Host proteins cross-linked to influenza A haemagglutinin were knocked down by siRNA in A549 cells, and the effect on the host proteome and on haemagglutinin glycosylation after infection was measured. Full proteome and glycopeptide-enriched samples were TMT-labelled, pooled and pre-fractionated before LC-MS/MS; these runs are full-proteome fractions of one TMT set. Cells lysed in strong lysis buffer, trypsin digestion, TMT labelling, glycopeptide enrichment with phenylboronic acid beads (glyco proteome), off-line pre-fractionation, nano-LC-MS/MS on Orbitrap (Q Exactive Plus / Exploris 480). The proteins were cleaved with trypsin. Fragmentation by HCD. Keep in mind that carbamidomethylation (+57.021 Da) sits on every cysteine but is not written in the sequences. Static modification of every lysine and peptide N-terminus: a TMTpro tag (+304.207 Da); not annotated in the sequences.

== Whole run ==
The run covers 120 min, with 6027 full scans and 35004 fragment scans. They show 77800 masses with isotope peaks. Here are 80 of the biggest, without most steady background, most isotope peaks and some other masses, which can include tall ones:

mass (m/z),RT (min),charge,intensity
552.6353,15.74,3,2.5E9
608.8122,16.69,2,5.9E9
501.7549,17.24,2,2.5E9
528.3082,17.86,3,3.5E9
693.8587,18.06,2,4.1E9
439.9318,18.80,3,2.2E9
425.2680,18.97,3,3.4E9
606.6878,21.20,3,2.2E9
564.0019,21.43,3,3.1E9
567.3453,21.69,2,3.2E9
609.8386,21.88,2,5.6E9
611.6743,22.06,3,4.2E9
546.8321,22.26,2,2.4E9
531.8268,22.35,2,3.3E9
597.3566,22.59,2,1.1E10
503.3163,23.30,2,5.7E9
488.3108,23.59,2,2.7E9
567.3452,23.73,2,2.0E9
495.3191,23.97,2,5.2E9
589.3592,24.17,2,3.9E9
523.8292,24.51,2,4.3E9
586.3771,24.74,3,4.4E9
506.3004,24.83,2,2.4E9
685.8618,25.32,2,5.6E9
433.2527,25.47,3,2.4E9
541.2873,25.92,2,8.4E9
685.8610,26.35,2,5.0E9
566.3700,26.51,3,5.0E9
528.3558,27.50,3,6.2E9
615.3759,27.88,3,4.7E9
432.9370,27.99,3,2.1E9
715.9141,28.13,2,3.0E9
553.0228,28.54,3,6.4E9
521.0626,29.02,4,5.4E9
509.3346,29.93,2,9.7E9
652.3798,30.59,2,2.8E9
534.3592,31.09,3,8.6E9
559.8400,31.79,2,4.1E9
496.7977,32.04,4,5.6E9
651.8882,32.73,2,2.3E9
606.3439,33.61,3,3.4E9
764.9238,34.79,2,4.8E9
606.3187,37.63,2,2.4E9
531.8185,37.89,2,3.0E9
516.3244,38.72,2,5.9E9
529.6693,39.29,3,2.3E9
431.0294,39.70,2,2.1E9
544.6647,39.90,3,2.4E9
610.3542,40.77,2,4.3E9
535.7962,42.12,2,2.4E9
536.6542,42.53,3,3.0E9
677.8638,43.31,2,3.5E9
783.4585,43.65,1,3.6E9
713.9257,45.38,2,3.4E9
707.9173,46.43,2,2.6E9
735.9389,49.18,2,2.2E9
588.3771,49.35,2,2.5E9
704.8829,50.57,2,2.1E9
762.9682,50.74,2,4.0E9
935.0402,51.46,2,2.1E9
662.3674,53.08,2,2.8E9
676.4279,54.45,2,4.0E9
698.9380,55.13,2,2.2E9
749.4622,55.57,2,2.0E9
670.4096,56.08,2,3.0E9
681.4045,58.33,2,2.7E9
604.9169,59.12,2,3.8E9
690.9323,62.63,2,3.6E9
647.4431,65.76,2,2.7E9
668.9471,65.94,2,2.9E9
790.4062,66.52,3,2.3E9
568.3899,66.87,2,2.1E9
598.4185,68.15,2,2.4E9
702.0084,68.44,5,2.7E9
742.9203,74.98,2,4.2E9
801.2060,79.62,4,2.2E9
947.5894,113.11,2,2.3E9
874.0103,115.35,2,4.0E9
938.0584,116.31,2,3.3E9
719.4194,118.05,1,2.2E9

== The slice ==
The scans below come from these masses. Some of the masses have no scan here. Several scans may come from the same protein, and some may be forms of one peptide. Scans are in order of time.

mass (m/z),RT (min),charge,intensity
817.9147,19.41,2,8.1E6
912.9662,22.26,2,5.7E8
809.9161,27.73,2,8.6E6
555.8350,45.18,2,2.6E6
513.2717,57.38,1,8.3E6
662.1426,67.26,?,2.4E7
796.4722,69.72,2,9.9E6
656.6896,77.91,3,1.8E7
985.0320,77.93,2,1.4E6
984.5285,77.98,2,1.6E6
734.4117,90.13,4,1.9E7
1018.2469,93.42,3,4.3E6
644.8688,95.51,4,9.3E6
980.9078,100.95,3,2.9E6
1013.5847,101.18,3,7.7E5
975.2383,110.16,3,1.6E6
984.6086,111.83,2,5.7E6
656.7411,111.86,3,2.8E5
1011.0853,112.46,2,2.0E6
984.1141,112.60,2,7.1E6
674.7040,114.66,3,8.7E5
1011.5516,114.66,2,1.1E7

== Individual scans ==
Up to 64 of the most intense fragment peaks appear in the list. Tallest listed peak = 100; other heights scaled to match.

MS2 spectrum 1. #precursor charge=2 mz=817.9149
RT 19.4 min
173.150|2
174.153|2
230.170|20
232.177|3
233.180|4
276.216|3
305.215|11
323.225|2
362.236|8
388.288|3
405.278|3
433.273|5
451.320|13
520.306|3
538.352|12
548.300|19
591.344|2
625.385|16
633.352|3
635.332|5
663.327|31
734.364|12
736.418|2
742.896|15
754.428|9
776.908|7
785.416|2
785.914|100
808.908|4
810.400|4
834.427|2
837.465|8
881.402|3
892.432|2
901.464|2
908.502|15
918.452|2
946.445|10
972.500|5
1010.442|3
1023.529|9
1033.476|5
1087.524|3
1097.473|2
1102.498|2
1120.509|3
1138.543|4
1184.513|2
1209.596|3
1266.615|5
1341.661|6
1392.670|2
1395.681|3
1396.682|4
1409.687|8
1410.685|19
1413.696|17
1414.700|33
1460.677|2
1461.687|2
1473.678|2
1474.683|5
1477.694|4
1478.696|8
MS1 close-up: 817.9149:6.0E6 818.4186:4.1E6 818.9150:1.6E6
Call: GADDAM[Oxidation]ESSK - 99%
Source protein: Atlastin-3 (ATL3, Q6DD88)
Peak annotations:
173.150|2 [?]
174.153|2 [?]
230.170|20 [?]
232.177|3 [?]
233.180|4 [?]
276.216|3 [?]
305.215|11 [whole tag]
323.225|2 [?]
362.236|8 [b1+]
388.288|3 [?]
405.278|3 [a2+]
433.273|5 [b2+]
451.320|13 [y1+]
520.306|3 [a3+]
538.352|12 [y2+]
548.300|19 [b3+]
591.344|2 [?]
625.385|16 [y3+]
633.352|3 [?]
635.332|5 [a4+]
663.327|31 [b4+]
734.364|12 [b5+]
736.418|2 [y4-H2O+]
742.896|15 [?]
754.428|9 [y4+]
776.908|7 [?]
785.416|2 [?]
785.914|100 [prec-CH4SO++]
808.908|4 [prec-H2O++]
810.400|4 [?]
834.427|2 [?]
837.465|8 [y5-CH4SO+]
881.402|3 [b6+]
892.432|2 [?]
901.464|2 [y5+]
908.502|15 [y6-CH4SO+]
918.452|2 [?]
946.445|10 [b7-CH4SO+]
972.500|5 [y6+]
1010.442|3 [b7+]
1023.529|9 [y7-CH4SO+]
1033.476|5 [b8-CH4SO+]
1087.524|3 [y7+]
1097.473|2 [b8+]
1102.498|2 [?]
1120.509|3 [b9-CH4SO+]
1138.543|4 [?]
1184.513|2 [b9+]
1209.596|3 [y9-CH4SO+]
1266.615|5 [?]
1341.661|6 [?]
1392.670|2 [?]
1395.681|3 [?]
1396.682|4 [?]
1409.687|8 [?]
1410.685|19 [?]
1413.696|17 [?]
1414.700|33 [?]
1460.677|2 [?]
1461.687|2 [?]
1473.678|2 [?]
1474.683|5 [?]
1477.694|4 [?]
1478.696|8 [?]

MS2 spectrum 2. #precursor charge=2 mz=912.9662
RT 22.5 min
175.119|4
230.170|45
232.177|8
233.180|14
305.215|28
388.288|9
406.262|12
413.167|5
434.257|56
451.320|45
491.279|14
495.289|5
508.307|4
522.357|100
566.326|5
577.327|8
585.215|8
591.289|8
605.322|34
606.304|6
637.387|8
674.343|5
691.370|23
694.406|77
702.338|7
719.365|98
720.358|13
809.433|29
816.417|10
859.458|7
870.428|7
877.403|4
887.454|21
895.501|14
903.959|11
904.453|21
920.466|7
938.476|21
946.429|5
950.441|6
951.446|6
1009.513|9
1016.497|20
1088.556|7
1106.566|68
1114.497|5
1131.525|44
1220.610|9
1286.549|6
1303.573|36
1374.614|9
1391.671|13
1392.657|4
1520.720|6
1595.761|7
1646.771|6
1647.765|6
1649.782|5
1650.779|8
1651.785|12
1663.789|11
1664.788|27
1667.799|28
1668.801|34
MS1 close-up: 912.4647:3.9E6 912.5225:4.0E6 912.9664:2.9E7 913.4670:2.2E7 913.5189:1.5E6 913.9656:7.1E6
Call: EGNNPAEN[Deamidated]GDAK - 99%
Source protein: Non-histone chromosomal protein HMG-17 (HMGN2, P05204)
Peak annotations:
175.119|4 [?]
230.170|45 [?]
232.177|8 [?]
233.180|14 [?]
305.215|28 [whole tag]
388.288|9 [?]
406.262|12 [a1+]
413.167|5 [int PAEN[Deamidated]]
434.257|56 [b1+]
451.320|45 [y1+]
491.279|14 [b2+]
495.289|5 [?]
508.307|4 [?]
522.357|100 [y2+]
566.326|5 [?]
577.327|8 [a3+]
585.215|8 [int PAEN[Deamidated]GD]
591.289|8 [?]
605.322|34 [b3+]
606.304|6 [?]
637.387|8 [y3+]
674.343|5 [?]
691.370|23 [a4+]
694.406|77 [y4+]
702.338|7 [b4-NH3+]
719.365|98 [b4+]
720.358|13 [?]
809.433|29 [y5+]
816.417|10 [b5+]
859.458|7 [a6+]
870.428|7 [b6-NH3+]
877.403|4 [?]
887.454|21 [b6+]
895.501|14 [?]
903.959|11 [prec-H2O++]
904.453|21 [prec-NH3++]
920.466|7 [y6-H2O+]
938.476|21 [y6+]
946.429|5 [?]
950.441|6 [?]
951.446|6 [?]
1009.513|9 [y7+]
1016.497|20 [b7+]
1088.556|7 [y8-H2O+]
1106.566|68 [y8+]
1114.497|5 [b8-NH3+]
1131.525|44 [b8+]
1220.610|9 [y9+]
1286.549|6 [b10-NH3+]
1303.573|36 [b10+]
1374.614|9 [b11+]
1391.671|13 [y11+]
1392.657|4 [?]
1520.720|6 [?]
1595.761|7 [?]
1646.771|6 [?]
1647.765|6 [?]
1649.782|5 [?]
1650.779|8 [?]
1651.785|12 [?]
1663.789|11 [?]
1664.788|27 [?]
1667.799|28 [?]
1668.801|34 [?]

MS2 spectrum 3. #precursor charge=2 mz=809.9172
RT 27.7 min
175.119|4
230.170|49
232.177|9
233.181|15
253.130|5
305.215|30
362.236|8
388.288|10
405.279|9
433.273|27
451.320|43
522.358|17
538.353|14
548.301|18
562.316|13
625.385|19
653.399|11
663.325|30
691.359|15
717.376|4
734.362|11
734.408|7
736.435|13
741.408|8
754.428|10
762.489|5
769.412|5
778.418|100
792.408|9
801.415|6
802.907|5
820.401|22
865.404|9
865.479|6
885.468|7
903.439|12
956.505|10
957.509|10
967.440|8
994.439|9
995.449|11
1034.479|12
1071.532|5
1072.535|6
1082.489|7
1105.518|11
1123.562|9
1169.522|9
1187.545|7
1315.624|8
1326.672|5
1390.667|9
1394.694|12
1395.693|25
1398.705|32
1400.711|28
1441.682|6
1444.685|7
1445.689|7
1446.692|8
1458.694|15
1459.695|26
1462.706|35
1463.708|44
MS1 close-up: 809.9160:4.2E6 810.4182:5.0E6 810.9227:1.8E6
Against scan 1, the neutral mass is about 16.00 Da lighter. Recurring here: that scan's b2+, b3+, b4+, b5+, y1+, y2+, y3+ and y4+. Shifted by that mass: that scan's b6+ to 865.40, b7+ to 994.44, y5+ to 885.47, y6+ to 956.51, y7+ to 1071.53.
Call: GADDAMESSK - 99%
Source protein: Atlastin-3 (ATL3, Q6DD88)
Peak annotations:
175.119|4 [?]
230.170|49 [?]
232.177|9 [?]
233.181|15 [?]
253.130|5 [?]
305.215|30 [whole tag]
362.236|8 [b1+]
388.288|10 [?]
405.279|9 [a2+]
433.273|27 [b2+]
451.320|43 [y1+]
522.358|17 [?]
538.353|14 [y2+]
548.301|18 [b3+]
562.316|13 [?]
625.385|19 [y3+]
653.399|11 [?]
663.325|30 [b4+]
691.359|15 [?]
717.376|4 [?]
734.362|11 [b5+]
734.408|7 [?]
736.435|13 [?]
741.408|8 [?]
754.428|10 [y4+]
762.489|5 [?]
769.412|5 [?]
778.418|100 [?]
792.408|9 [?]
801.415|6 [?]
802.907|5 [?]
820.401|22 [?]
865.404|9 [b6+]
865.479|6 [?]
885.468|7 [y5+]
903.439|12 [?]
956.505|10 [y6+]
957.509|10 [y6+ isotope]
967.440|8 [?]
994.439|9 [b7+]
995.449|11 [b7+ isotope]
1034.479|12 [?]
1071.532|5 [y7+]
1072.535|6 [y7+ isotope]
1082.489|7 [?]
1105.518|11 [?]
1123.562|9 [?]
1169.522|9 [?]
1187.545|7 [?]
1315.624|8 [?]
1326.672|5 [?]
1390.667|9 [?]
1394.694|12 [?]
1395.693|25 [?]
1398.705|32 [?]
1400.711|28 [?]
1441.682|6 [?]
1444.685|7 [?]
1445.689|7 [?]
1446.692|8 [?]
1458.694|15 [?]
1459.695|26 [?]
1462.706|35 [?]
1463.708|44 [?]

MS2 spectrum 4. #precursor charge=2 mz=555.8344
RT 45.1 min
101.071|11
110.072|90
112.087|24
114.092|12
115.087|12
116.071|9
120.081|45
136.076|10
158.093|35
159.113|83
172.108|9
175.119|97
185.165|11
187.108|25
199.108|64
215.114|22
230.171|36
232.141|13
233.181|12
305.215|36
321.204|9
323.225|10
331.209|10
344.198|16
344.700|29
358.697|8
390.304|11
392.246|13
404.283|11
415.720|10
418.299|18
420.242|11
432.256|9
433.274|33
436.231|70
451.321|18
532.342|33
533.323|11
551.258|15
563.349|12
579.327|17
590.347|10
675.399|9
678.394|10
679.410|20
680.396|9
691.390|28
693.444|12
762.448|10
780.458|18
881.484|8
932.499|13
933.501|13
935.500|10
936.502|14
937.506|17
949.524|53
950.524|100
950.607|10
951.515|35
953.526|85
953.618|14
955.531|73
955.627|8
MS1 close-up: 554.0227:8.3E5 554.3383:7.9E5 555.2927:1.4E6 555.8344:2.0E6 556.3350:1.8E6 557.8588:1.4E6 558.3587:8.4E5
Call: QVFTVGR - 99%
Source protein: Coiled-coil domain-containing protein 82 (CCDC82, Q8N4S0)
Peak annotations:
101.071|11 [imm. Q]
110.072|90 [?]
112.087|24 [imm. R-NH3]
114.092|12 [?]
115.087|12 [?]
116.071|9 [?]
120.081|45 [imm. F]
136.076|10 [?]
158.093|35 [y1-NH3+]
159.113|83 [?]
172.108|9 [?]
175.119|97 [y1+]
185.165|11 [?]
187.108|25 [?]
199.108|64 [?]
215.114|22 [y2-NH3+]
230.171|36 [?]
232.141|13 [y2+]
233.181|12 [?]
305.215|36 [whole tag]
321.204|9 [?]
323.225|10 [?]
331.209|10 [y3+]
344.198|16 [?]
344.700|29 [?]
358.697|8 [?]
390.304|11 [?]
392.246|13 [?]
404.283|11 [?]
415.720|10 [?]
418.299|18 [?]
420.242|11 [?]
432.256|9 [y4+]
433.274|33 [b1+]
436.231|70 [?]
451.321|18 [?]
532.342|33 [b2+]
533.323|11 [?]
551.258|15 [?]
563.349|12 [?]
579.327|17 [y5+]
590.347|10 [?]
675.399|9 [?]
678.394|10 [y6+]
679.410|20 [b3+]
680.396|9 [?]
691.390|28 [?]
693.444|12 [?]
762.448|10 [b4-H2O+]
780.458|18 [b4+]
881.484|8 [?]
932.499|13 [?]
933.501|13 [?]
935.500|10 [?]
936.502|14 [?]
937.506|17 [?]
949.524|53 [?]
950.524|100 [?]
950.607|10 [?]
951.515|35 [?]
953.526|85 [?]
953.618|14 [?]
955.531|73 [?]
955.627|8 [?]

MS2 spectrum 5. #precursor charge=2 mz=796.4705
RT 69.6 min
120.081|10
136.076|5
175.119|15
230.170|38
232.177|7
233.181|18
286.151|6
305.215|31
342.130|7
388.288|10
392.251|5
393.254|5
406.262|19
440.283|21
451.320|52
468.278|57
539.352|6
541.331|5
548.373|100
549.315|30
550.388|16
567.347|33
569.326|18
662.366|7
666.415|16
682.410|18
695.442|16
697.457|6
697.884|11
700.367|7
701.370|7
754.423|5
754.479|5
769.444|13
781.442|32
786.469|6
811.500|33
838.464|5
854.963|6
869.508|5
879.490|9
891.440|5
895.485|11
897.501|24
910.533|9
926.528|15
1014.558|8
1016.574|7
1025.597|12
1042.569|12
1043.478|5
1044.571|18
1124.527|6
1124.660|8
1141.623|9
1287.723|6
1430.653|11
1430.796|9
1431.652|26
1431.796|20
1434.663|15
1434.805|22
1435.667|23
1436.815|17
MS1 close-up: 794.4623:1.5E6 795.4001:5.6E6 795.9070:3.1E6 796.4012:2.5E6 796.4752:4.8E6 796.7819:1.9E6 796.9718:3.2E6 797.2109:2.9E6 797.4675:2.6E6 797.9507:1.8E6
Call: YVVDGGFVK - 99%
Source protein: Probable ATP-dependent RNA helicase DHX40 (DHX40, Q8IX18)
Peak annotations:
120.081|10 [imm. F]
136.076|5 [imm. Y]
175.119|15 [?]
230.170|38 [?]
232.177|7 [?]
233.181|18 [?]
286.151|6 [?]
305.215|31 [whole tag]
342.130|7 [?]
388.288|10 [?]
392.251|5 [?]
393.254|5 [?]
406.262|19 [?]
440.283|21 [a1+]
451.320|52 [y1+]
468.278|57 [b1+]
539.352|6 [a2+]
541.331|5 [?]
548.373|100 [?]
549.315|30 [?]
550.388|16 [y2+]
567.347|33 [b2+]
569.326|18 [?]
662.366|7 [?]
666.415|16 [b3+]
682.410|18 [?]
695.442|16 [?]
697.457|6 [y3+]
697.884|11 [?]
700.367|7 [?]
701.370|7 [?]
754.423|5 [?]
754.479|5 [y4+]
769.444|13 [?]
781.442|32 [b4+]
786.469|6 [?]
811.500|33 [y5+]
838.464|5 [b5+]
854.963|6 [?]
869.508|5 [?]
879.490|9 [?]
891.440|5 [?]
895.485|11 [b6+]
897.501|24 [?]
910.533|9 [?]
926.528|15 [y6+]
1014.558|8 [?]
1016.574|7 [?]
1025.597|12 [y7+]
1042.569|12 [?]
1043.478|5 [?]
1044.571|18 [?]
1124.527|6 [?]
1124.660|8 [y8+]
1141.623|9 [b8+]
1287.723|6 [?]
1430.653|11 [?]
1430.796|9 [?]
1431.652|26 [?]
1431.796|20 [?]
1434.663|15 [?]
1434.805|22 [?]
1435.667|23 [?]
1436.815|17 [?]

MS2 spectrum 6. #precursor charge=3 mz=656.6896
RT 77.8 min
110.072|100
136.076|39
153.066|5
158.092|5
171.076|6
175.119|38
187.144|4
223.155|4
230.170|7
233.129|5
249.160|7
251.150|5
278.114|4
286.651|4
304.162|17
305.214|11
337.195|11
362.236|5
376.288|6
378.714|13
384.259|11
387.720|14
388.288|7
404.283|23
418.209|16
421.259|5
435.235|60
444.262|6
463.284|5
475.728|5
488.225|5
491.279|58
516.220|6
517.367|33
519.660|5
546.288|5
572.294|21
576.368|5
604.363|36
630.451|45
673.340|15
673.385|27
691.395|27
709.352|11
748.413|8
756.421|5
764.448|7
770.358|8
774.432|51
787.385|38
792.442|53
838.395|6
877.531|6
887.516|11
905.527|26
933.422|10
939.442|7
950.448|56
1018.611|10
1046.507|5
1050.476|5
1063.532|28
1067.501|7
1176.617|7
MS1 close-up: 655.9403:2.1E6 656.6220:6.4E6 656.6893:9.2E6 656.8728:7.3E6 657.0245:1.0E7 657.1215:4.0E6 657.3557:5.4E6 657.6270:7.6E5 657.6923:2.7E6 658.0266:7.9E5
Call: GELSTLLYNTHPYR - 99%
Source protein: GPI-anchor transamidase component PIGT (PIGT, Q969N2)
Peak annotations:
110.072|100 [imm. H]
136.076|39 [imm. Y]
153.066|5 [?]
158.092|5 [y1-NH3+]
171.076|6 [?]
175.119|38 [y1+]
187.144|4 [?]
223.155|4 [?]
230.170|7 [?]
233.129|5 [?]
249.160|7 [?]
251.150|5 [?]
278.114|4 [int YN]
286.651|4 [y4++]
304.162|17 [?]
305.214|11 [whole tag]
337.195|11 [?]
362.236|5 [b1+]
376.288|6 [?]
378.714|13 [?]
384.259|11 [?]
387.720|14 [?]
388.288|7 [?]
404.283|23 [?]
418.209|16 [y3-NH3+]
421.259|5 [?]
435.235|60 [y3+]
444.262|6 [?]
463.284|5 [a2+]
475.728|5 [y7++]
488.225|5 [?]
491.279|58 [b2+]
516.220|6 [int YNTH]
517.367|33 [?]
519.660|5 [?]
546.288|5 [?]
572.294|21 [y4+]
576.368|5 [a3+]
604.363|36 [b3+]
630.451|45 [?]
673.340|15 [y5+]
673.385|27 [b4-H2O+]
691.395|27 [b4+]
709.352|11 [?]
748.413|8 [?]
756.421|5 [?]
764.448|7 [a5+]
770.358|8 [y6-NH3+]
774.432|51 [b5-H2O+]
787.385|38 [y6+]
792.442|53 [b5+]
838.395|6 [?]
877.531|6 [a6+]
887.516|11 [b6-H2O+]
905.527|26 [b6+]
933.422|10 [y7-NH3+]
939.442|7 [?]
950.448|56 [y7+]
1018.611|10 [b7+]
1046.507|5 [y8-NH3+]
1050.476|5 [?]
1063.532|28 [y8+]
1067.501|7 [?]
1176.617|7 [y9+]

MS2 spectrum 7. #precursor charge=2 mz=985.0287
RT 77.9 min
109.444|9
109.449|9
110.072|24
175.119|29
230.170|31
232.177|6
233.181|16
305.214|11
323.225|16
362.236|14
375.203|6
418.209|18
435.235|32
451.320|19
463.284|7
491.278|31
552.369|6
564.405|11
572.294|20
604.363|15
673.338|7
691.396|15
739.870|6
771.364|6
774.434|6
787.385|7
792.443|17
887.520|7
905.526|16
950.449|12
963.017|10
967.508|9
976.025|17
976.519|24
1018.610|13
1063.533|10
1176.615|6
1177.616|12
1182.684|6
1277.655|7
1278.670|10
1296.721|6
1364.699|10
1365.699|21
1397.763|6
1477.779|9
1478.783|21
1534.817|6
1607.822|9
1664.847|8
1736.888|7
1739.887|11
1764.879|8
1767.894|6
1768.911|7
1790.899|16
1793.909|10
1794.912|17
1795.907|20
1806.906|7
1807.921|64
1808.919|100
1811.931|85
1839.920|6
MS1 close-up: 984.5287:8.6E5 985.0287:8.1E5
Call: GELSTLLYNTHPYR selected as M+1 - 99%
Source protein: GPI-anchor transamidase component PIGT (PIGT, Q969N2)
Peak annotations:
109.444|9 [?]
109.449|9 [?]
110.072|24 [imm. H]
175.119|29 [y1+]
230.170|31 [?]
232.177|6 [?]
233.181|16 [?]
305.214|11 [whole tag]
323.225|16 [?]
362.236|14 [b1+]
375.203|6 [?]
418.209|18 [y3-NH3+]
435.235|32 [y3+]
451.320|19 [?]
463.284|7 [a2+]
491.278|31 [b2+]
552.369|6 [?]
564.405|11 [?]
572.294|20 [y4+]
604.363|15 [b3+]
673.338|7 [y5+]
691.396|15 [b4+]
739.870|6 [?]
771.364|6 [?]
774.434|6 [b5-H2O+]
787.385|7 [y6+]
792.443|17 [b5+]
887.520|7 [b6-H2O+]
905.526|16 [b6+]
950.449|12 [y7+]
963.017|10 [?]
967.508|9 [?]
976.025|17 [prec-NH3++]
976.519|24 [prec-NH3++ isotope]
1018.610|13 [b7+]
1063.533|10 [y8+]
1176.615|6 [y9+]
1177.616|12 [y9+ isotope]
1182.684|6 [?]
1277.655|7 [y10+]
1278.670|10 [y10+ isotope]
1296.721|6 [?]
1364.699|10 [y11+]
1365.699|21 [y11+ isotope]
1397.763|6 [?]
1477.779|9 [y12+]
1478.783|21 [y12+ isotope]
1534.817|6 [?]
1607.822|9 [?]
1664.847|8 [?]
1736.888|7 [?]
1739.887|11 [?]
1764.879|8 [?]
1767.894|6 [?]
1768.911|7 [?]
1790.899|16 [?]
1793.909|10 [?]
1794.912|17 [?]
1795.907|20 [?]
1806.906|7 [?]
1807.921|64 [?]
1808.919|100 [?]
1811.931|85 [?]
1839.920|6 [?]

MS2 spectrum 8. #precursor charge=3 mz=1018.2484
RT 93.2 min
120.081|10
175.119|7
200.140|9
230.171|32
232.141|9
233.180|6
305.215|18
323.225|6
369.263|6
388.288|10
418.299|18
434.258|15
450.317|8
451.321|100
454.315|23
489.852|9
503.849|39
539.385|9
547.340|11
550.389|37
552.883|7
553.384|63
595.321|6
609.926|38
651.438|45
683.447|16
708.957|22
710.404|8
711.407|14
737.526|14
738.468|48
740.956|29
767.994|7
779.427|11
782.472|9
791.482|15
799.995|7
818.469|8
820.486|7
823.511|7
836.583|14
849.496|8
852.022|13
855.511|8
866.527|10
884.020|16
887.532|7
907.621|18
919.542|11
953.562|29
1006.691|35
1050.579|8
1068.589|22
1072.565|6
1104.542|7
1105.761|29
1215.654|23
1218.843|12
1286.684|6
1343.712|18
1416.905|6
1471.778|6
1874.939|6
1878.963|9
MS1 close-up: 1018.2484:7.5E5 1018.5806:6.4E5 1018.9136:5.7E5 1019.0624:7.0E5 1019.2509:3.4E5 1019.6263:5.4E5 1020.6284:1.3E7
Call: KVAVVLM[Oxidation]DTQGAFDSQSTVK - 99%
Source protein: Atlastin-3 (ATL3, Q6DD88)
Peak annotations:
120.081|10 [imm. F]
175.119|7 [?]
200.140|9 [?]
230.171|32 [?]
232.141|9 [?]
233.180|6 [?]
305.215|18 [whole tag]
323.225|6 [?]
369.263|6 [b1++]
388.288|10 [?]
418.299|18 [?]
434.258|15 [?]
450.317|8 [?]
451.321|100 [y1+]
454.315|23 [b3++]
489.852|9 [?]
503.849|39 [b4++]
539.385|9 [?]
547.340|11 [?]
550.389|37 [y2+]
552.883|7 [?]
553.384|63 [b5++]
595.321|6 [?]
609.926|38 [b6++]
651.438|45 [y3+]
683.447|16 [b7++]
708.957|22 [?]
710.404|8 [?]
711.407|14 [?]
737.526|14 [?]
738.468|48 [y4+]
740.956|29 [b8++]
767.994|7 [?]
779.427|11 [?]
782.472|9 [b9-H2O++]
791.482|15 [b9++]
799.995|7 [?]
818.469|8 [?]
820.486|7 [?]
823.511|7 [?]
836.583|14 [b2+]
849.496|8 [y5-NH3+]
852.022|13 [?]
855.511|8 [b10++]
866.527|10 [y5+]
884.020|16 [b11++]
887.532|7 [?]
907.621|18 [b3+]
919.542|11 [b12++]
953.562|29 [y6+]
1006.691|35 [b4+]
1050.579|8 [b14++]
1068.589|22 [y7+]
1072.565|6 [?]
1104.542|7 [?]
1105.761|29 [b5+]
1215.654|23 [y8+]
1218.843|12 [b6+]
1286.684|6 [y9+]
1343.712|18 [y10+]
1416.905|6 [b8-CH4SO+]
1471.778|6 [y11+]
1874.939|6 [?]
1878.963|9 [?]

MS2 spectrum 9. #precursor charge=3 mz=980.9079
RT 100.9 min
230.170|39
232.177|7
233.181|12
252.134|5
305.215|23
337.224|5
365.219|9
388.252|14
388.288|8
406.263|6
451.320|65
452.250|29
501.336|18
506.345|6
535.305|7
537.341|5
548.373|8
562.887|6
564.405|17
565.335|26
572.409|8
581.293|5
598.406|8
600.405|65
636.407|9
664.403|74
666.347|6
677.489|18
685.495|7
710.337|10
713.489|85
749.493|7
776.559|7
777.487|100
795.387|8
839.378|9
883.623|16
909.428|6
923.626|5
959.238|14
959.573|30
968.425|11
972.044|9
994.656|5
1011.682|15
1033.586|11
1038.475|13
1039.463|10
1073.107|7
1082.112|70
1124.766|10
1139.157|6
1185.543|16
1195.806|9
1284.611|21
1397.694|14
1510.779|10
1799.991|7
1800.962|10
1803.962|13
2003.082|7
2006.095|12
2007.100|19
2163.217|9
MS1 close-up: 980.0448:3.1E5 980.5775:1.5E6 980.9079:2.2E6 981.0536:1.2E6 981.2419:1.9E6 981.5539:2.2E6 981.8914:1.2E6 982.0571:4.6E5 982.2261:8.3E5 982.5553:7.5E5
Call: M[Oxidation]LVIPPGLSEEEEALQKK selected as M+1 - 99%
Source protein: Negative elongation factor E (NELFE, P18615)
Peak annotations:
230.170|39 [?]
232.177|7 [?]
233.181|12 [?]
252.134|5 [int PPG]
305.215|23 [whole tag]
337.224|5 [?]
365.219|9 [int IPPG]
388.252|14 [?]
388.288|8 [?]
406.263|6 [?]
451.320|65 [y1+]
452.250|29 [b1+]
501.336|18 [b2-CH4SO+]
506.345|6 [y3++]
535.305|7 [?]
537.341|5 [a2+]
548.373|8 [?]
562.887|6 [y4++]
564.405|17 [?]
565.335|26 [b2+]
572.409|8 [?]
581.293|5 [int PPGLSE]
598.406|8 [y5++]
600.405|65 [b3-CH4SO+]
636.407|9 [a3+]
664.403|74 [b3+]
666.347|6 [?]
677.489|18 [?]
685.495|7 [?]
710.337|10 [?]
713.489|85 [b4-CH4SO+]
749.493|7 [a4+]
776.559|7 [?]
777.487|100 [b4+]
795.387|8 [?]
839.378|9 [?]
883.623|16 [y2+]
909.428|6 [?]
923.626|5 [?]
959.238|14 [prec-CH4SO+++]
959.573|30 [prec-CH4SO+++ isotope]
968.425|11 [?]
972.044|9 [?]
994.656|5 [y3-NH3+]
1011.682|15 [y3+]
1033.586|11 [y13++]
1038.475|13 [?]
1039.463|10 [?]
1073.107|7 [y14-H2O++]
1082.112|70 [y14++]
1124.766|10 [y4+]
1139.157|6 [?]
1185.543|16 [?]
1195.806|9 [y5+]
1284.611|21 [?]
1397.694|14 [?]
1510.779|10 [?]
1799.991|7 [?]
1800.962|10 [?]
1803.962|13 [?]
2003.082|7 [?]
2006.095|12 [?]
2007.100|19 [?]
2163.217|9 [y14+]

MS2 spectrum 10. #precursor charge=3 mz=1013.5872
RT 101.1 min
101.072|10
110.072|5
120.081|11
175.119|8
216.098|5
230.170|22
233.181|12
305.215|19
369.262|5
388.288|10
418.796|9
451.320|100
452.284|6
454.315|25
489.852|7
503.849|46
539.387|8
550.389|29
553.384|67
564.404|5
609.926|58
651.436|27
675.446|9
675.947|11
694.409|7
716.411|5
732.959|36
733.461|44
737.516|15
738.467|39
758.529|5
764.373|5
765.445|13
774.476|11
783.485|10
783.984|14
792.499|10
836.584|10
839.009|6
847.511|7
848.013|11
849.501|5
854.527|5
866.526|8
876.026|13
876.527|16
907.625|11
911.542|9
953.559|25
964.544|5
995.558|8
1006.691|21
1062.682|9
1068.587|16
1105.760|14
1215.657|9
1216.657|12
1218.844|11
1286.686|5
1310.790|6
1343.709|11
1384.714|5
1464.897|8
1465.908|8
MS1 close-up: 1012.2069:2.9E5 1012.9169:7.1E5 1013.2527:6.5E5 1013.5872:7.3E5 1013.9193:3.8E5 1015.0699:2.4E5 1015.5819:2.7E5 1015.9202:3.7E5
Call: KVAVVLMDTQGAFDSQSTVK selected as M+2 - 99%
Source protein: Atlastin-3 (ATL3, Q6DD88)
Peak annotations:
101.072|10 [imm. Q]
110.072|5 [?]
120.081|11 [imm. F]
175.119|8 [?]
216.098|5 [int SQ]
230.170|22 [?]
233.181|12 [?]
305.215|19 [whole tag]
369.262|5 [b1++]
388.288|10 [?]
418.796|9 [b2++]
451.320|100 [y1+]
452.284|6 [?]
454.315|25 [b3++]
489.852|7 [?]
503.849|46 [b4++]
539.387|8 [?]
550.389|29 [y2+]
553.384|67 [b5++]
564.404|5 [?]
609.926|58 [b6++]
651.436|27 [y3+]
675.446|9 [b7++]
675.947|11 [b7++ isotope]
694.409|7 [?]
716.411|5 [?]
732.959|36 [b8++]
733.461|44 [b8++ isotope]
737.516|15 [b1+]
738.467|39 [y4+]
758.529|5 [?]
764.373|5 [?]
765.445|13 [?]
774.476|11 [b9-H2O++]
783.485|10 [b9++]
783.984|14 [b9++ isotope]
792.499|10 [?]
836.584|10 [b2+]
839.009|6 [?]
847.511|7 [b10++]
848.013|11 [b10++ isotope]
849.501|5 [y5-NH3+]
854.527|5 [?]
866.526|8 [y5+]
876.026|13 [b11++]
876.527|16 [b11++ isotope]
907.625|11 [b3+]
911.542|9 [b12++]
953.559|25 [y6+]
964.544|5 [?]
995.558|8 [?]
1006.691|21 [b4+]
1062.682|9 [?]
1068.587|16 [y7+]
1105.760|14 [b5+]
1215.657|9 [y8+]
1216.657|12 [y8+ isotope]
1218.844|11 [b6+]
1286.686|5 [y9+]
1310.790|6 [?]
1343.709|11 [y10+]
1384.714|5 [?]
1464.897|8 [?]
1465.908|8 [?]

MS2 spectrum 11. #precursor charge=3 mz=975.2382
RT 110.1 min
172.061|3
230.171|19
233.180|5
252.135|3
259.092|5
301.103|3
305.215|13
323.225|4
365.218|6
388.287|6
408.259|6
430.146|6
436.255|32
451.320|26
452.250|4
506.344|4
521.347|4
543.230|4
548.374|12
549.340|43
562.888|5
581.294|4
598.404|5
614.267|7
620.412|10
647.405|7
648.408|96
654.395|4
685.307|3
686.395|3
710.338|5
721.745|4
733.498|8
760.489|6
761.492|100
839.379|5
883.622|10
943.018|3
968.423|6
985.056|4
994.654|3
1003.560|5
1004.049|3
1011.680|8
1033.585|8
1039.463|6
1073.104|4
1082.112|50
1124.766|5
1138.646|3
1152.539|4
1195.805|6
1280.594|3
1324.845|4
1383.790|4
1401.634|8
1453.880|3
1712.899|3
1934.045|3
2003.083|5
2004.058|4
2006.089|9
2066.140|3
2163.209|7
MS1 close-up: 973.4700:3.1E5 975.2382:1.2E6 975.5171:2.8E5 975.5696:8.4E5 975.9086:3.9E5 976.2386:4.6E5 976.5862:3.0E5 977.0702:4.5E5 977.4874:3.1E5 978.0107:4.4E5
Call: MLVIPPGLSEEEEALQKK - 99%
Source protein: Negative elongation factor E (NELFE, P18615)
Peak annotations:
172.061|3 [?]
230.171|19 [?]
233.180|5 [?]
252.135|3 [int PPG]
259.092|5 [int EE]
301.103|3 [?]
305.215|13 [whole tag]
323.225|4 [?]
365.218|6 [int IPPG]
388.287|6 [?]
408.259|6 [a1+]
430.146|6 [?]
436.255|32 [b1+]
451.320|26 [y1+]
452.250|4 [int PPGLS]
506.344|4 [y3++]
521.347|4 [a2+]
543.230|4 [?]
548.374|12 [?]
549.340|43 [b2+]
562.888|5 [y4++]
581.294|4 [int PPGLSE]
598.404|5 [y5++]
614.267|7 [?]
620.412|10 [a3+]
647.405|7 [?]
648.408|96 [b3+]
654.395|4 [?]
685.307|3 [?]
686.395|3 [?]
710.338|5 [?]
721.745|4 [?]
733.498|8 [a4+]
760.489|6 [?]
761.492|100 [b4+]
839.379|5 [?]
883.622|10 [y2+]
943.018|3 [?]
968.423|6 [?]
985.056|4 [y12++]
994.654|3 [y3-NH3+]
1003.560|5 [?]
1004.049|3 [?]
1011.680|8 [y3+]
1033.585|8 [y13++]
1039.463|6 [?]
1073.104|4 [y14-H2O++]
1082.112|50 [y14++]
1124.766|5 [y4+]
1138.646|3 [y15++]
1152.539|4 [?]
1195.805|6 [y5+]
1280.594|3 [?]
1324.845|4 [y6+]
1383.790|4 [?]
1401.634|8 [?]
1453.880|3 [y7+]
1712.899|3 [?]
1934.045|3 [?]
2003.083|5 [?]
2004.058|4 [?]
2006.089|9 [?]
2066.140|3 [?]
2163.209|7 [y14+]

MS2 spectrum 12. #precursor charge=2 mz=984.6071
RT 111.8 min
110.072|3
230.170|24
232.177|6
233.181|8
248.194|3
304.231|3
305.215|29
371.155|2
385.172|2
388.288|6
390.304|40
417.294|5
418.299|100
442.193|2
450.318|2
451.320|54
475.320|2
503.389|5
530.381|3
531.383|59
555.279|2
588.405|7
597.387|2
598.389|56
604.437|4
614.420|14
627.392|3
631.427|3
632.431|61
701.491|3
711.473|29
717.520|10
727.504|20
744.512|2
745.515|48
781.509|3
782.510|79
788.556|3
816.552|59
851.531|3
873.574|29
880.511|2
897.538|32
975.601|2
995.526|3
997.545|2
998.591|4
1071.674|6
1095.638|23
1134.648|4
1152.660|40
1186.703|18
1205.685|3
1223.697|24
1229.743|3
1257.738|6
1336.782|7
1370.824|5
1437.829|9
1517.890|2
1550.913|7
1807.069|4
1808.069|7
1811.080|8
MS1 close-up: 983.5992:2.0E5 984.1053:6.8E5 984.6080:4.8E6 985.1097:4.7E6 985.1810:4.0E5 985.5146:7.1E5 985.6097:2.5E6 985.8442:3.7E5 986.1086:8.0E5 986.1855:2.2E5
Call: IITLAGPTN[Deamidated]AIFK - 99%
Source protein: Poly(rC)-binding protein 2 (PCBP2, Q15366)
Peak annotations:
110.072|3 [?]
230.170|24 [?]
232.177|6 [?]
233.181|8 [?]
248.194|3 [?]
304.231|3 [?]
305.215|29 [whole tag]
371.155|2 [int GPTN[Deamidated]]
385.172|2 [int PTN[Deamidated]A]
388.288|6 [?]
390.304|40 [a1+]
417.294|5 [?]
418.299|100 [b1+]
442.193|2 [?]
450.318|2 [?]
451.320|54 [y1+]
475.320|2 [?]
503.389|5 [a2+]
530.381|3 [?]
531.383|59 [b2+]
555.279|2 [?]
588.405|7 [?]
597.387|2 [?]
598.389|56 [y2+]
604.437|4 [a3+]
614.420|14 [b3-H2O+]
627.392|3 [?]
631.427|3 [?]
632.431|61 [b3+]
701.491|3 [?]
711.473|29 [y3+]
717.520|10 [a4+]
727.504|20 [b4-H2O+]
744.512|2 [?]
745.515|48 [b4+]
781.509|3 [?]
782.510|79 [y4+]
788.556|3 [a5+]
816.552|59 [b5+]
851.531|3 [?]
873.574|29 [b6+]
880.511|2 [y5-NH3+]
897.538|32 [y5+]
975.601|2 [prec-H2O++]
995.526|3 [?]
997.545|2 [?]
998.591|4 [y6+]
1071.674|6 [b8+]
1095.638|23 [y7+]
1134.648|4 [y8-H2O+]
1152.660|40 [y8+]
1186.703|18 [b9+]
1205.685|3 [y9-H2O+]
1223.697|24 [y9+]
1229.743|3 [a10+]
1257.738|6 [b10+]
1336.782|7 [y10+]
1370.824|5 [b11+]
1437.829|9 [y11+]
1517.890|2 [b12+]
1550.913|7 [y12+]
1807.069|4 [?]
1808.069|7 [?]
1811.080|8 [?]

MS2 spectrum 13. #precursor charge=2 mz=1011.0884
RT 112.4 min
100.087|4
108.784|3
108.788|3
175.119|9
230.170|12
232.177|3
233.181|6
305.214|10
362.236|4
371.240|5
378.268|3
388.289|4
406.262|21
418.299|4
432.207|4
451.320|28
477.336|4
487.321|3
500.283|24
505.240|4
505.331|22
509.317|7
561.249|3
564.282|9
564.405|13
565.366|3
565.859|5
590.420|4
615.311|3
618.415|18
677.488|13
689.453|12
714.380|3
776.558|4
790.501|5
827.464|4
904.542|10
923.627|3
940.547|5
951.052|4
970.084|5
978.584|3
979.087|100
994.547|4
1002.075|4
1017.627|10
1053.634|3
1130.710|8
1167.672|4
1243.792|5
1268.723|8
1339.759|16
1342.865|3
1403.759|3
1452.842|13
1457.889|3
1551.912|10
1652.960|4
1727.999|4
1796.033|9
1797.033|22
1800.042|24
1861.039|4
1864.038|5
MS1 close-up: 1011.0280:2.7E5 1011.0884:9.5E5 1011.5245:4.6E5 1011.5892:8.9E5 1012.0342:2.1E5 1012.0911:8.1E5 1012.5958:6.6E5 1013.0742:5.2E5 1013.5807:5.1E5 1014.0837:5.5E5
Call: TVIATNILLVDEIM[Oxidation]R - 99%
Source protein: T-complex protein 1 subunit zeta (CCT6A, P40227) (or a close relative)
Peak annotations:
100.087|4 [?]
108.784|3 [?]
108.788|3 [?]
175.119|9 [y1+]
230.170|12 [?]
232.177|3 [?]
233.181|6 [?]
305.214|10 [whole tag]
362.236|4 [?]
371.240|5 [y3-CH4SO+]
378.268|3 [a1+]
388.289|4 [?]
406.262|21 [b1+]
418.299|4 [?]
432.207|4 [?]
451.320|28 [?]
477.336|4 [a2+]
487.321|3 [b2-H2O+]
500.283|24 [y4-CH4SO+]
505.240|4 [?]
505.331|22 [b2+]
509.317|7 [?]
561.249|3 [?]
564.282|9 [y4+]
564.405|13 [?]
565.366|3 [?]
565.859|5 [?]
590.420|4 [a3+]
615.311|3 [y5-CH4SO+]
618.415|18 [b3+]
677.488|13 [?]
689.453|12 [b4+]
714.380|3 [y6-CH4SO+]
776.558|4 [?]
790.501|5 [b5+]
827.464|4 [y7-CH4SO+]
904.542|10 [b6+]
923.627|3 [?]
940.547|5 [y8-CH4SO+]
951.052|4 [?]
970.084|5 [?]
978.584|3 [?]
979.087|100 [prec-CH4SO++]
994.547|4 [?]
1002.075|4 [prec-H2O++]
1017.627|10 [b7+]
1053.634|3 [y9-CH4SO+]
1130.710|8 [b8+]
1167.672|4 [y10-CH4SO+]
1243.792|5 [b9+]
1268.723|8 [y11-CH4SO+]
1339.759|16 [y12-CH4SO+]
1342.865|3 [b10+]
1403.759|3 [y12+]
1452.842|13 [y13-CH4SO+]
1457.889|3 [b11+]
1551.912|10 [y14-CH4SO+]
1652.960|4 [?]
1727.999|4 [?]
1796.033|9 [?]
1797.033|22 [?]
1800.042|24 [?]
1861.039|4 [?]
1864.038|5 [?]

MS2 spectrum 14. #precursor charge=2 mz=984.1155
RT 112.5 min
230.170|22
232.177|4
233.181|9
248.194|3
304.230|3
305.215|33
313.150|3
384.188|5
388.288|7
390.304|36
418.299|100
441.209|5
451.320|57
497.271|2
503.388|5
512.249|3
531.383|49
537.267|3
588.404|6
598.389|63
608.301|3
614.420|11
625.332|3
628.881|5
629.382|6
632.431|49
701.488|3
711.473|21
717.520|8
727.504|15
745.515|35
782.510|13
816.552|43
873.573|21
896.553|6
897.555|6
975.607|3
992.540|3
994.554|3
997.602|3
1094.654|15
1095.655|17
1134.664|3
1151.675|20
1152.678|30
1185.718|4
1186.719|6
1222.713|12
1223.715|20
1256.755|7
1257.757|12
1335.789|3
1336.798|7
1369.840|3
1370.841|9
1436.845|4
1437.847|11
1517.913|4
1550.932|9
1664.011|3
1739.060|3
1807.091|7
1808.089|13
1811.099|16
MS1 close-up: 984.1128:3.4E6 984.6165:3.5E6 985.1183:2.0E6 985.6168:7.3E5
Relative to scan 12, the neutral mass is about 0.98 Da lighter. Shared peaks include that scan's b3+, b4+, b5+, b6+, y1+, y2+, y3+ and y4+. Shifted by that mass: that scan's b9+ to 1185.72, b10+ to 1256.76, b11+ to 1369.84, y5+ to 896.55, y6+ to 997.60.
Call: IITLAGPTNAIFK - 99%
Source protein: Poly(rC)-binding protein 2 (PCBP2, Q15366)
Peak annotations:
230.170|22 [?]
232.177|4 [?]
233.181|9 [?]
248.194|3 [?]
304.230|3 [?]
305.215|33 [whole tag]
313.150|3 [int PTN]
384.188|5 [int PTNA]
388.288|7 [?]
390.304|36 [a1+]
418.299|100 [b1+]
441.209|5 [?]
451.320|57 [y1+]
497.271|2 [int PTNAI]
503.388|5 [a2+]
512.249|3 [?]
531.383|49 [b2+]
537.267|3 [?]
588.404|6 [?]
598.389|63 [y2+]
608.301|3 [?]
614.420|11 [b3-H2O+]
625.332|3 [?]
628.881|5 [?]
629.382|6 [?]
632.431|49 [b3+]
701.488|3 [?]
711.473|21 [y3+]
717.520|8 [a4+]
727.504|15 [b4-H2O+]
745.515|35 [b4+]
782.510|13 [y4+]
816.552|43 [b5+]
873.573|21 [b6+]
896.553|6 [y5+]
897.555|6 [y5+ isotope]
975.607|3 [prec-NH3++]
992.540|3 [?]
994.554|3 [?]
997.602|3 [y6+]
1094.654|15 [y7+]
1095.655|17 [y7+ isotope]
1134.664|3 [?]
1151.675|20 [y8+]
1152.678|30 [?]
1185.718|4 [b9+]
1186.719|6 [b9+ isotope]
1222.713|12 [y9+]
1223.715|20 [?]
1256.755|7 [b10+]
1257.757|12 [?]
1335.789|3 [y10+]
1336.798|7 [?]
1369.840|3 [b11+]
1370.841|9 [?]
1436.845|4 [y11+]
1437.847|11 [?]
1517.913|4 [?]
1550.932|9 [?]
1664.011|3 [?]
1739.060|3 [?]
1807.091|7 [?]
1808.089|13 [?]
1811.099|16 [?]

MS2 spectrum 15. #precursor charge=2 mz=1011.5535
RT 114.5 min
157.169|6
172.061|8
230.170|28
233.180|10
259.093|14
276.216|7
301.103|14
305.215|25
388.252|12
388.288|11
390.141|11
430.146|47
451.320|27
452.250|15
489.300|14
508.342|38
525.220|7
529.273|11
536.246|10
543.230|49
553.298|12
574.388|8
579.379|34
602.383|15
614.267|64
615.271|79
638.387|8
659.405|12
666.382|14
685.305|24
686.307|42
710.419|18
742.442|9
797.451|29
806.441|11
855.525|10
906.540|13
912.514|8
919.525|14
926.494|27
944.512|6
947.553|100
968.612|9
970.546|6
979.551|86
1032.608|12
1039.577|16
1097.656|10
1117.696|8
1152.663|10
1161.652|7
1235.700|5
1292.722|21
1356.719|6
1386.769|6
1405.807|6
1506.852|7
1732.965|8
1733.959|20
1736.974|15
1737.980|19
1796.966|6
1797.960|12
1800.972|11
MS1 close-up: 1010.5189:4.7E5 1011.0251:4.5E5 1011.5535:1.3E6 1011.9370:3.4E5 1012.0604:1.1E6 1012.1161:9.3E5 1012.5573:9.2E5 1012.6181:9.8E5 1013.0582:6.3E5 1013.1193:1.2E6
Call: M[Oxidation]TIGM[Oxidation]LIESMAGK - 99%
Source protein: DNA-directed RNA polymerase I subunit RPA2 (POLR1B, Q9H9Y6)
Peak annotations:
157.169|6 [?]
172.061|8 [?]
230.170|28 [?]
233.180|10 [?]
259.093|14 [?]
276.216|7 [?]
301.103|14 [?]
305.215|25 [whole tag]
388.252|12 [?]
388.288|11 [?]
390.141|11 [?]
430.146|47 [?]
451.320|27 [y1+]
452.250|15 [b1+]
489.300|14 [b2-CH4SO+]
508.342|38 [y2+]
525.220|7 [?]
529.273|11 [?]
536.246|10 [?]
543.230|49 [?]
553.298|12 [b2+]
574.388|8 [?]
579.379|34 [y3+]
602.383|15 [b3-CH4SO+]
614.267|64 [?]
615.271|79 [?]
638.387|8 [a3+]
659.405|12 [b4-CH4SO+]
666.382|14 [b3+]
685.305|24 [?]
686.307|42 [?]
710.419|18 [y4+]
742.442|9 [?]
797.451|29 [y5+]
806.441|11 [b5-CH4SO+]
855.525|10 [?]
906.540|13 [?]
912.514|8 [?]
919.525|14 [b6-CH4SO+]
926.494|27 [y6+]
944.512|6 [?]
947.553|100 [?]
968.612|9 [?]
970.546|6 [?]
979.551|86 [prec-CH4SO++]
1032.608|12 [b7-CH4SO+]
1039.577|16 [y7+]
1097.656|10 [?]
1117.696|8 [?]
1152.663|10 [y8+]
1161.652|7 [b8-CH4SO+]
1235.700|5 [y9-CH4SO+]
1292.722|21 [y10-CH4SO+]
1356.719|6 [y10+]
1386.769|6 [?]
1405.807|6 [y11-CH4SO+]
1506.852|7 [y12-CH4SO+]
1732.965|8 [?]
1733.959|20 [?]
1736.974|15 [?]
1737.980|19 [?]
1796.966|6 [?]
1797.960|12 [?]
1800.972|11 [?]

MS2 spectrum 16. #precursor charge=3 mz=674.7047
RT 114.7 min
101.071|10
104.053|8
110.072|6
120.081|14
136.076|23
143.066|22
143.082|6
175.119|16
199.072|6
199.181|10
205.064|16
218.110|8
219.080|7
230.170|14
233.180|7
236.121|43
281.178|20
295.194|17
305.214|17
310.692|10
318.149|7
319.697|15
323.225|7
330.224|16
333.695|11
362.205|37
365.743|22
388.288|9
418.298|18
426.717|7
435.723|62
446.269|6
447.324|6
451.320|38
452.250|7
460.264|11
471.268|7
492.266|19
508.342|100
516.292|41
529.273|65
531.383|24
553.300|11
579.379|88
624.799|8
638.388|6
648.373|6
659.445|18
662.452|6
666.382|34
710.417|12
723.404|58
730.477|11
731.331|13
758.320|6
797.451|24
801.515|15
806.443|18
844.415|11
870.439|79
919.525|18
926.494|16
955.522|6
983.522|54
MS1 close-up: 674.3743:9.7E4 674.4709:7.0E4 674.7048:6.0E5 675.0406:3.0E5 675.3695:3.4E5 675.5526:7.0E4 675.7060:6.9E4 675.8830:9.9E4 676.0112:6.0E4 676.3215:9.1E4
The same neutral mass as scan 15, at another charge and at about the same time. Shared peaks include that scan's b2+, b3+, y1+, y2+, y3+, y4+, y5+ and y6+.
Call: M[Oxidation]TIGM[Oxidation]LIESMAGK - 99%
Source protein: DNA-directed RNA polymerase I subunit RPA2 (POLR1B, Q9H9Y6)
Peak annotations:
101.071|10 [?]
104.053|8 [imm. M]
110.072|6 [?]
120.081|14 [?]
136.076|23 [?]
143.066|22 [?]
143.082|6 [?]
175.119|16 [?]
199.072|6 [?]
199.181|10 [?]
205.064|16 [int GM[Oxidation]]
218.110|8 [?]
219.080|7 [int SM]
230.170|14 [?]
233.180|7 [?]
236.121|43 [?]
281.178|20 [?]
295.194|17 [?]
305.214|17 [whole tag]
310.692|10 [?]
318.149|7 [int IGM[Oxidation]]
319.697|15 [?]
323.225|7 [?]
330.224|16 [?]
333.695|11 [?]
362.205|37 [?]
365.743|22 [?]
388.288|9 [?]
418.298|18 [?]
426.717|7 [?]
435.723|62 [?]
446.269|6 [?]
447.324|6 [?]
451.320|38 [y1+]
452.250|7 [b1+]
460.264|11 [?]
471.268|7 [?]
492.266|19 [?]
508.342|100 [y2+]
516.292|41 [?]
529.273|65 [?]
531.383|24 [?]
553.300|11 [b2+]
579.379|88 [y3+]
624.799|8 [?]
638.388|6 [a3+]
648.373|6 [b3-H2O+]
659.445|18 [?]
662.452|6 [?]
666.382|34 [b3+]
710.417|12 [y4+]
723.404|58 [b4+]
730.477|11 [?]
731.331|13 [?]
758.320|6 [?]
797.451|24 [y5+]
801.515|15 [?]
806.443|18 [b5-CH4SO+]
844.415|11 [?]
870.439|79 [b5+]
919.525|18 [b6-CH4SO+]
926.494|16 [y6+]
955.522|6 [a6+]
983.522|54 [b6+]

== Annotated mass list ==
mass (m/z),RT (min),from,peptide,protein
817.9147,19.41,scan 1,GADDAM[Oxidation]ESSK,ATL3
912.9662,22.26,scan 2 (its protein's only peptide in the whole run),EGNNPAEN[Deamidated]GDAK,HMGN2 (rests on one peptide)
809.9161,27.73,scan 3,GADDAMESSK,ATL3
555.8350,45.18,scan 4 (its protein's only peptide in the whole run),QVFTVGR,CCDC82 (rests on one peptide)
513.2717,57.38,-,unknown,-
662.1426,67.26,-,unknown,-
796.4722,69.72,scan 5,YVVDGGFVK,DHX40
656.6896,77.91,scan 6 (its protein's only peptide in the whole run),GELSTLLYNTHPYR,PIGT (rests on one peptide)
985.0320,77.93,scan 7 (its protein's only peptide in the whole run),GELSTLLYNTHPYR selected as M+1,PIGT (rests on one peptide)
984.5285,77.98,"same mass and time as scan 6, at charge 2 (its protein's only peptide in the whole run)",GELSTLLYNTHPYR,PIGT (rests on one peptide)
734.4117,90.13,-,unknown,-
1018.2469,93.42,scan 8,KVAVVLM[Oxidation]DTQGAFDSQSTVK,ATL3
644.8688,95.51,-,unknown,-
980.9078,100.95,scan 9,M[Oxidation]LVIPPGLSEEEEALQKK selected as M+1,NELFE
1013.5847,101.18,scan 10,KVAVVLMDTQGAFDSQSTVK selected as M+2,ATL3
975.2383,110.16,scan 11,MLVIPPGLSEEEEALQKK,NELFE
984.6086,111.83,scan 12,IITLAGPTN[Deamidated]AIFK,PCBP2
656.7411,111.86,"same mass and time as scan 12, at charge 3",IITLAGPTN[Deamidated]AIFK,PCBP2
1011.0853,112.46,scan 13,TVIATNILLVDEIM[Oxidation]R,CCT6A (or a close relative)
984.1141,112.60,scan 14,IITLAGPTNAIFK,PCBP2
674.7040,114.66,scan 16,M[Oxidation]TIGM[Oxidation]LIESMAGK,POLR1B
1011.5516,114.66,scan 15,M[Oxidation]TIGM[Oxidation]LIESMAGK,POLR1B

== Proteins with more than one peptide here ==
- Scans 1, 3, 8 and 10: 2 peptides of Atlastin-3 (ATL3, Q6DD88). These scans cover residues 14-23 and 135-154 of its 541 residues.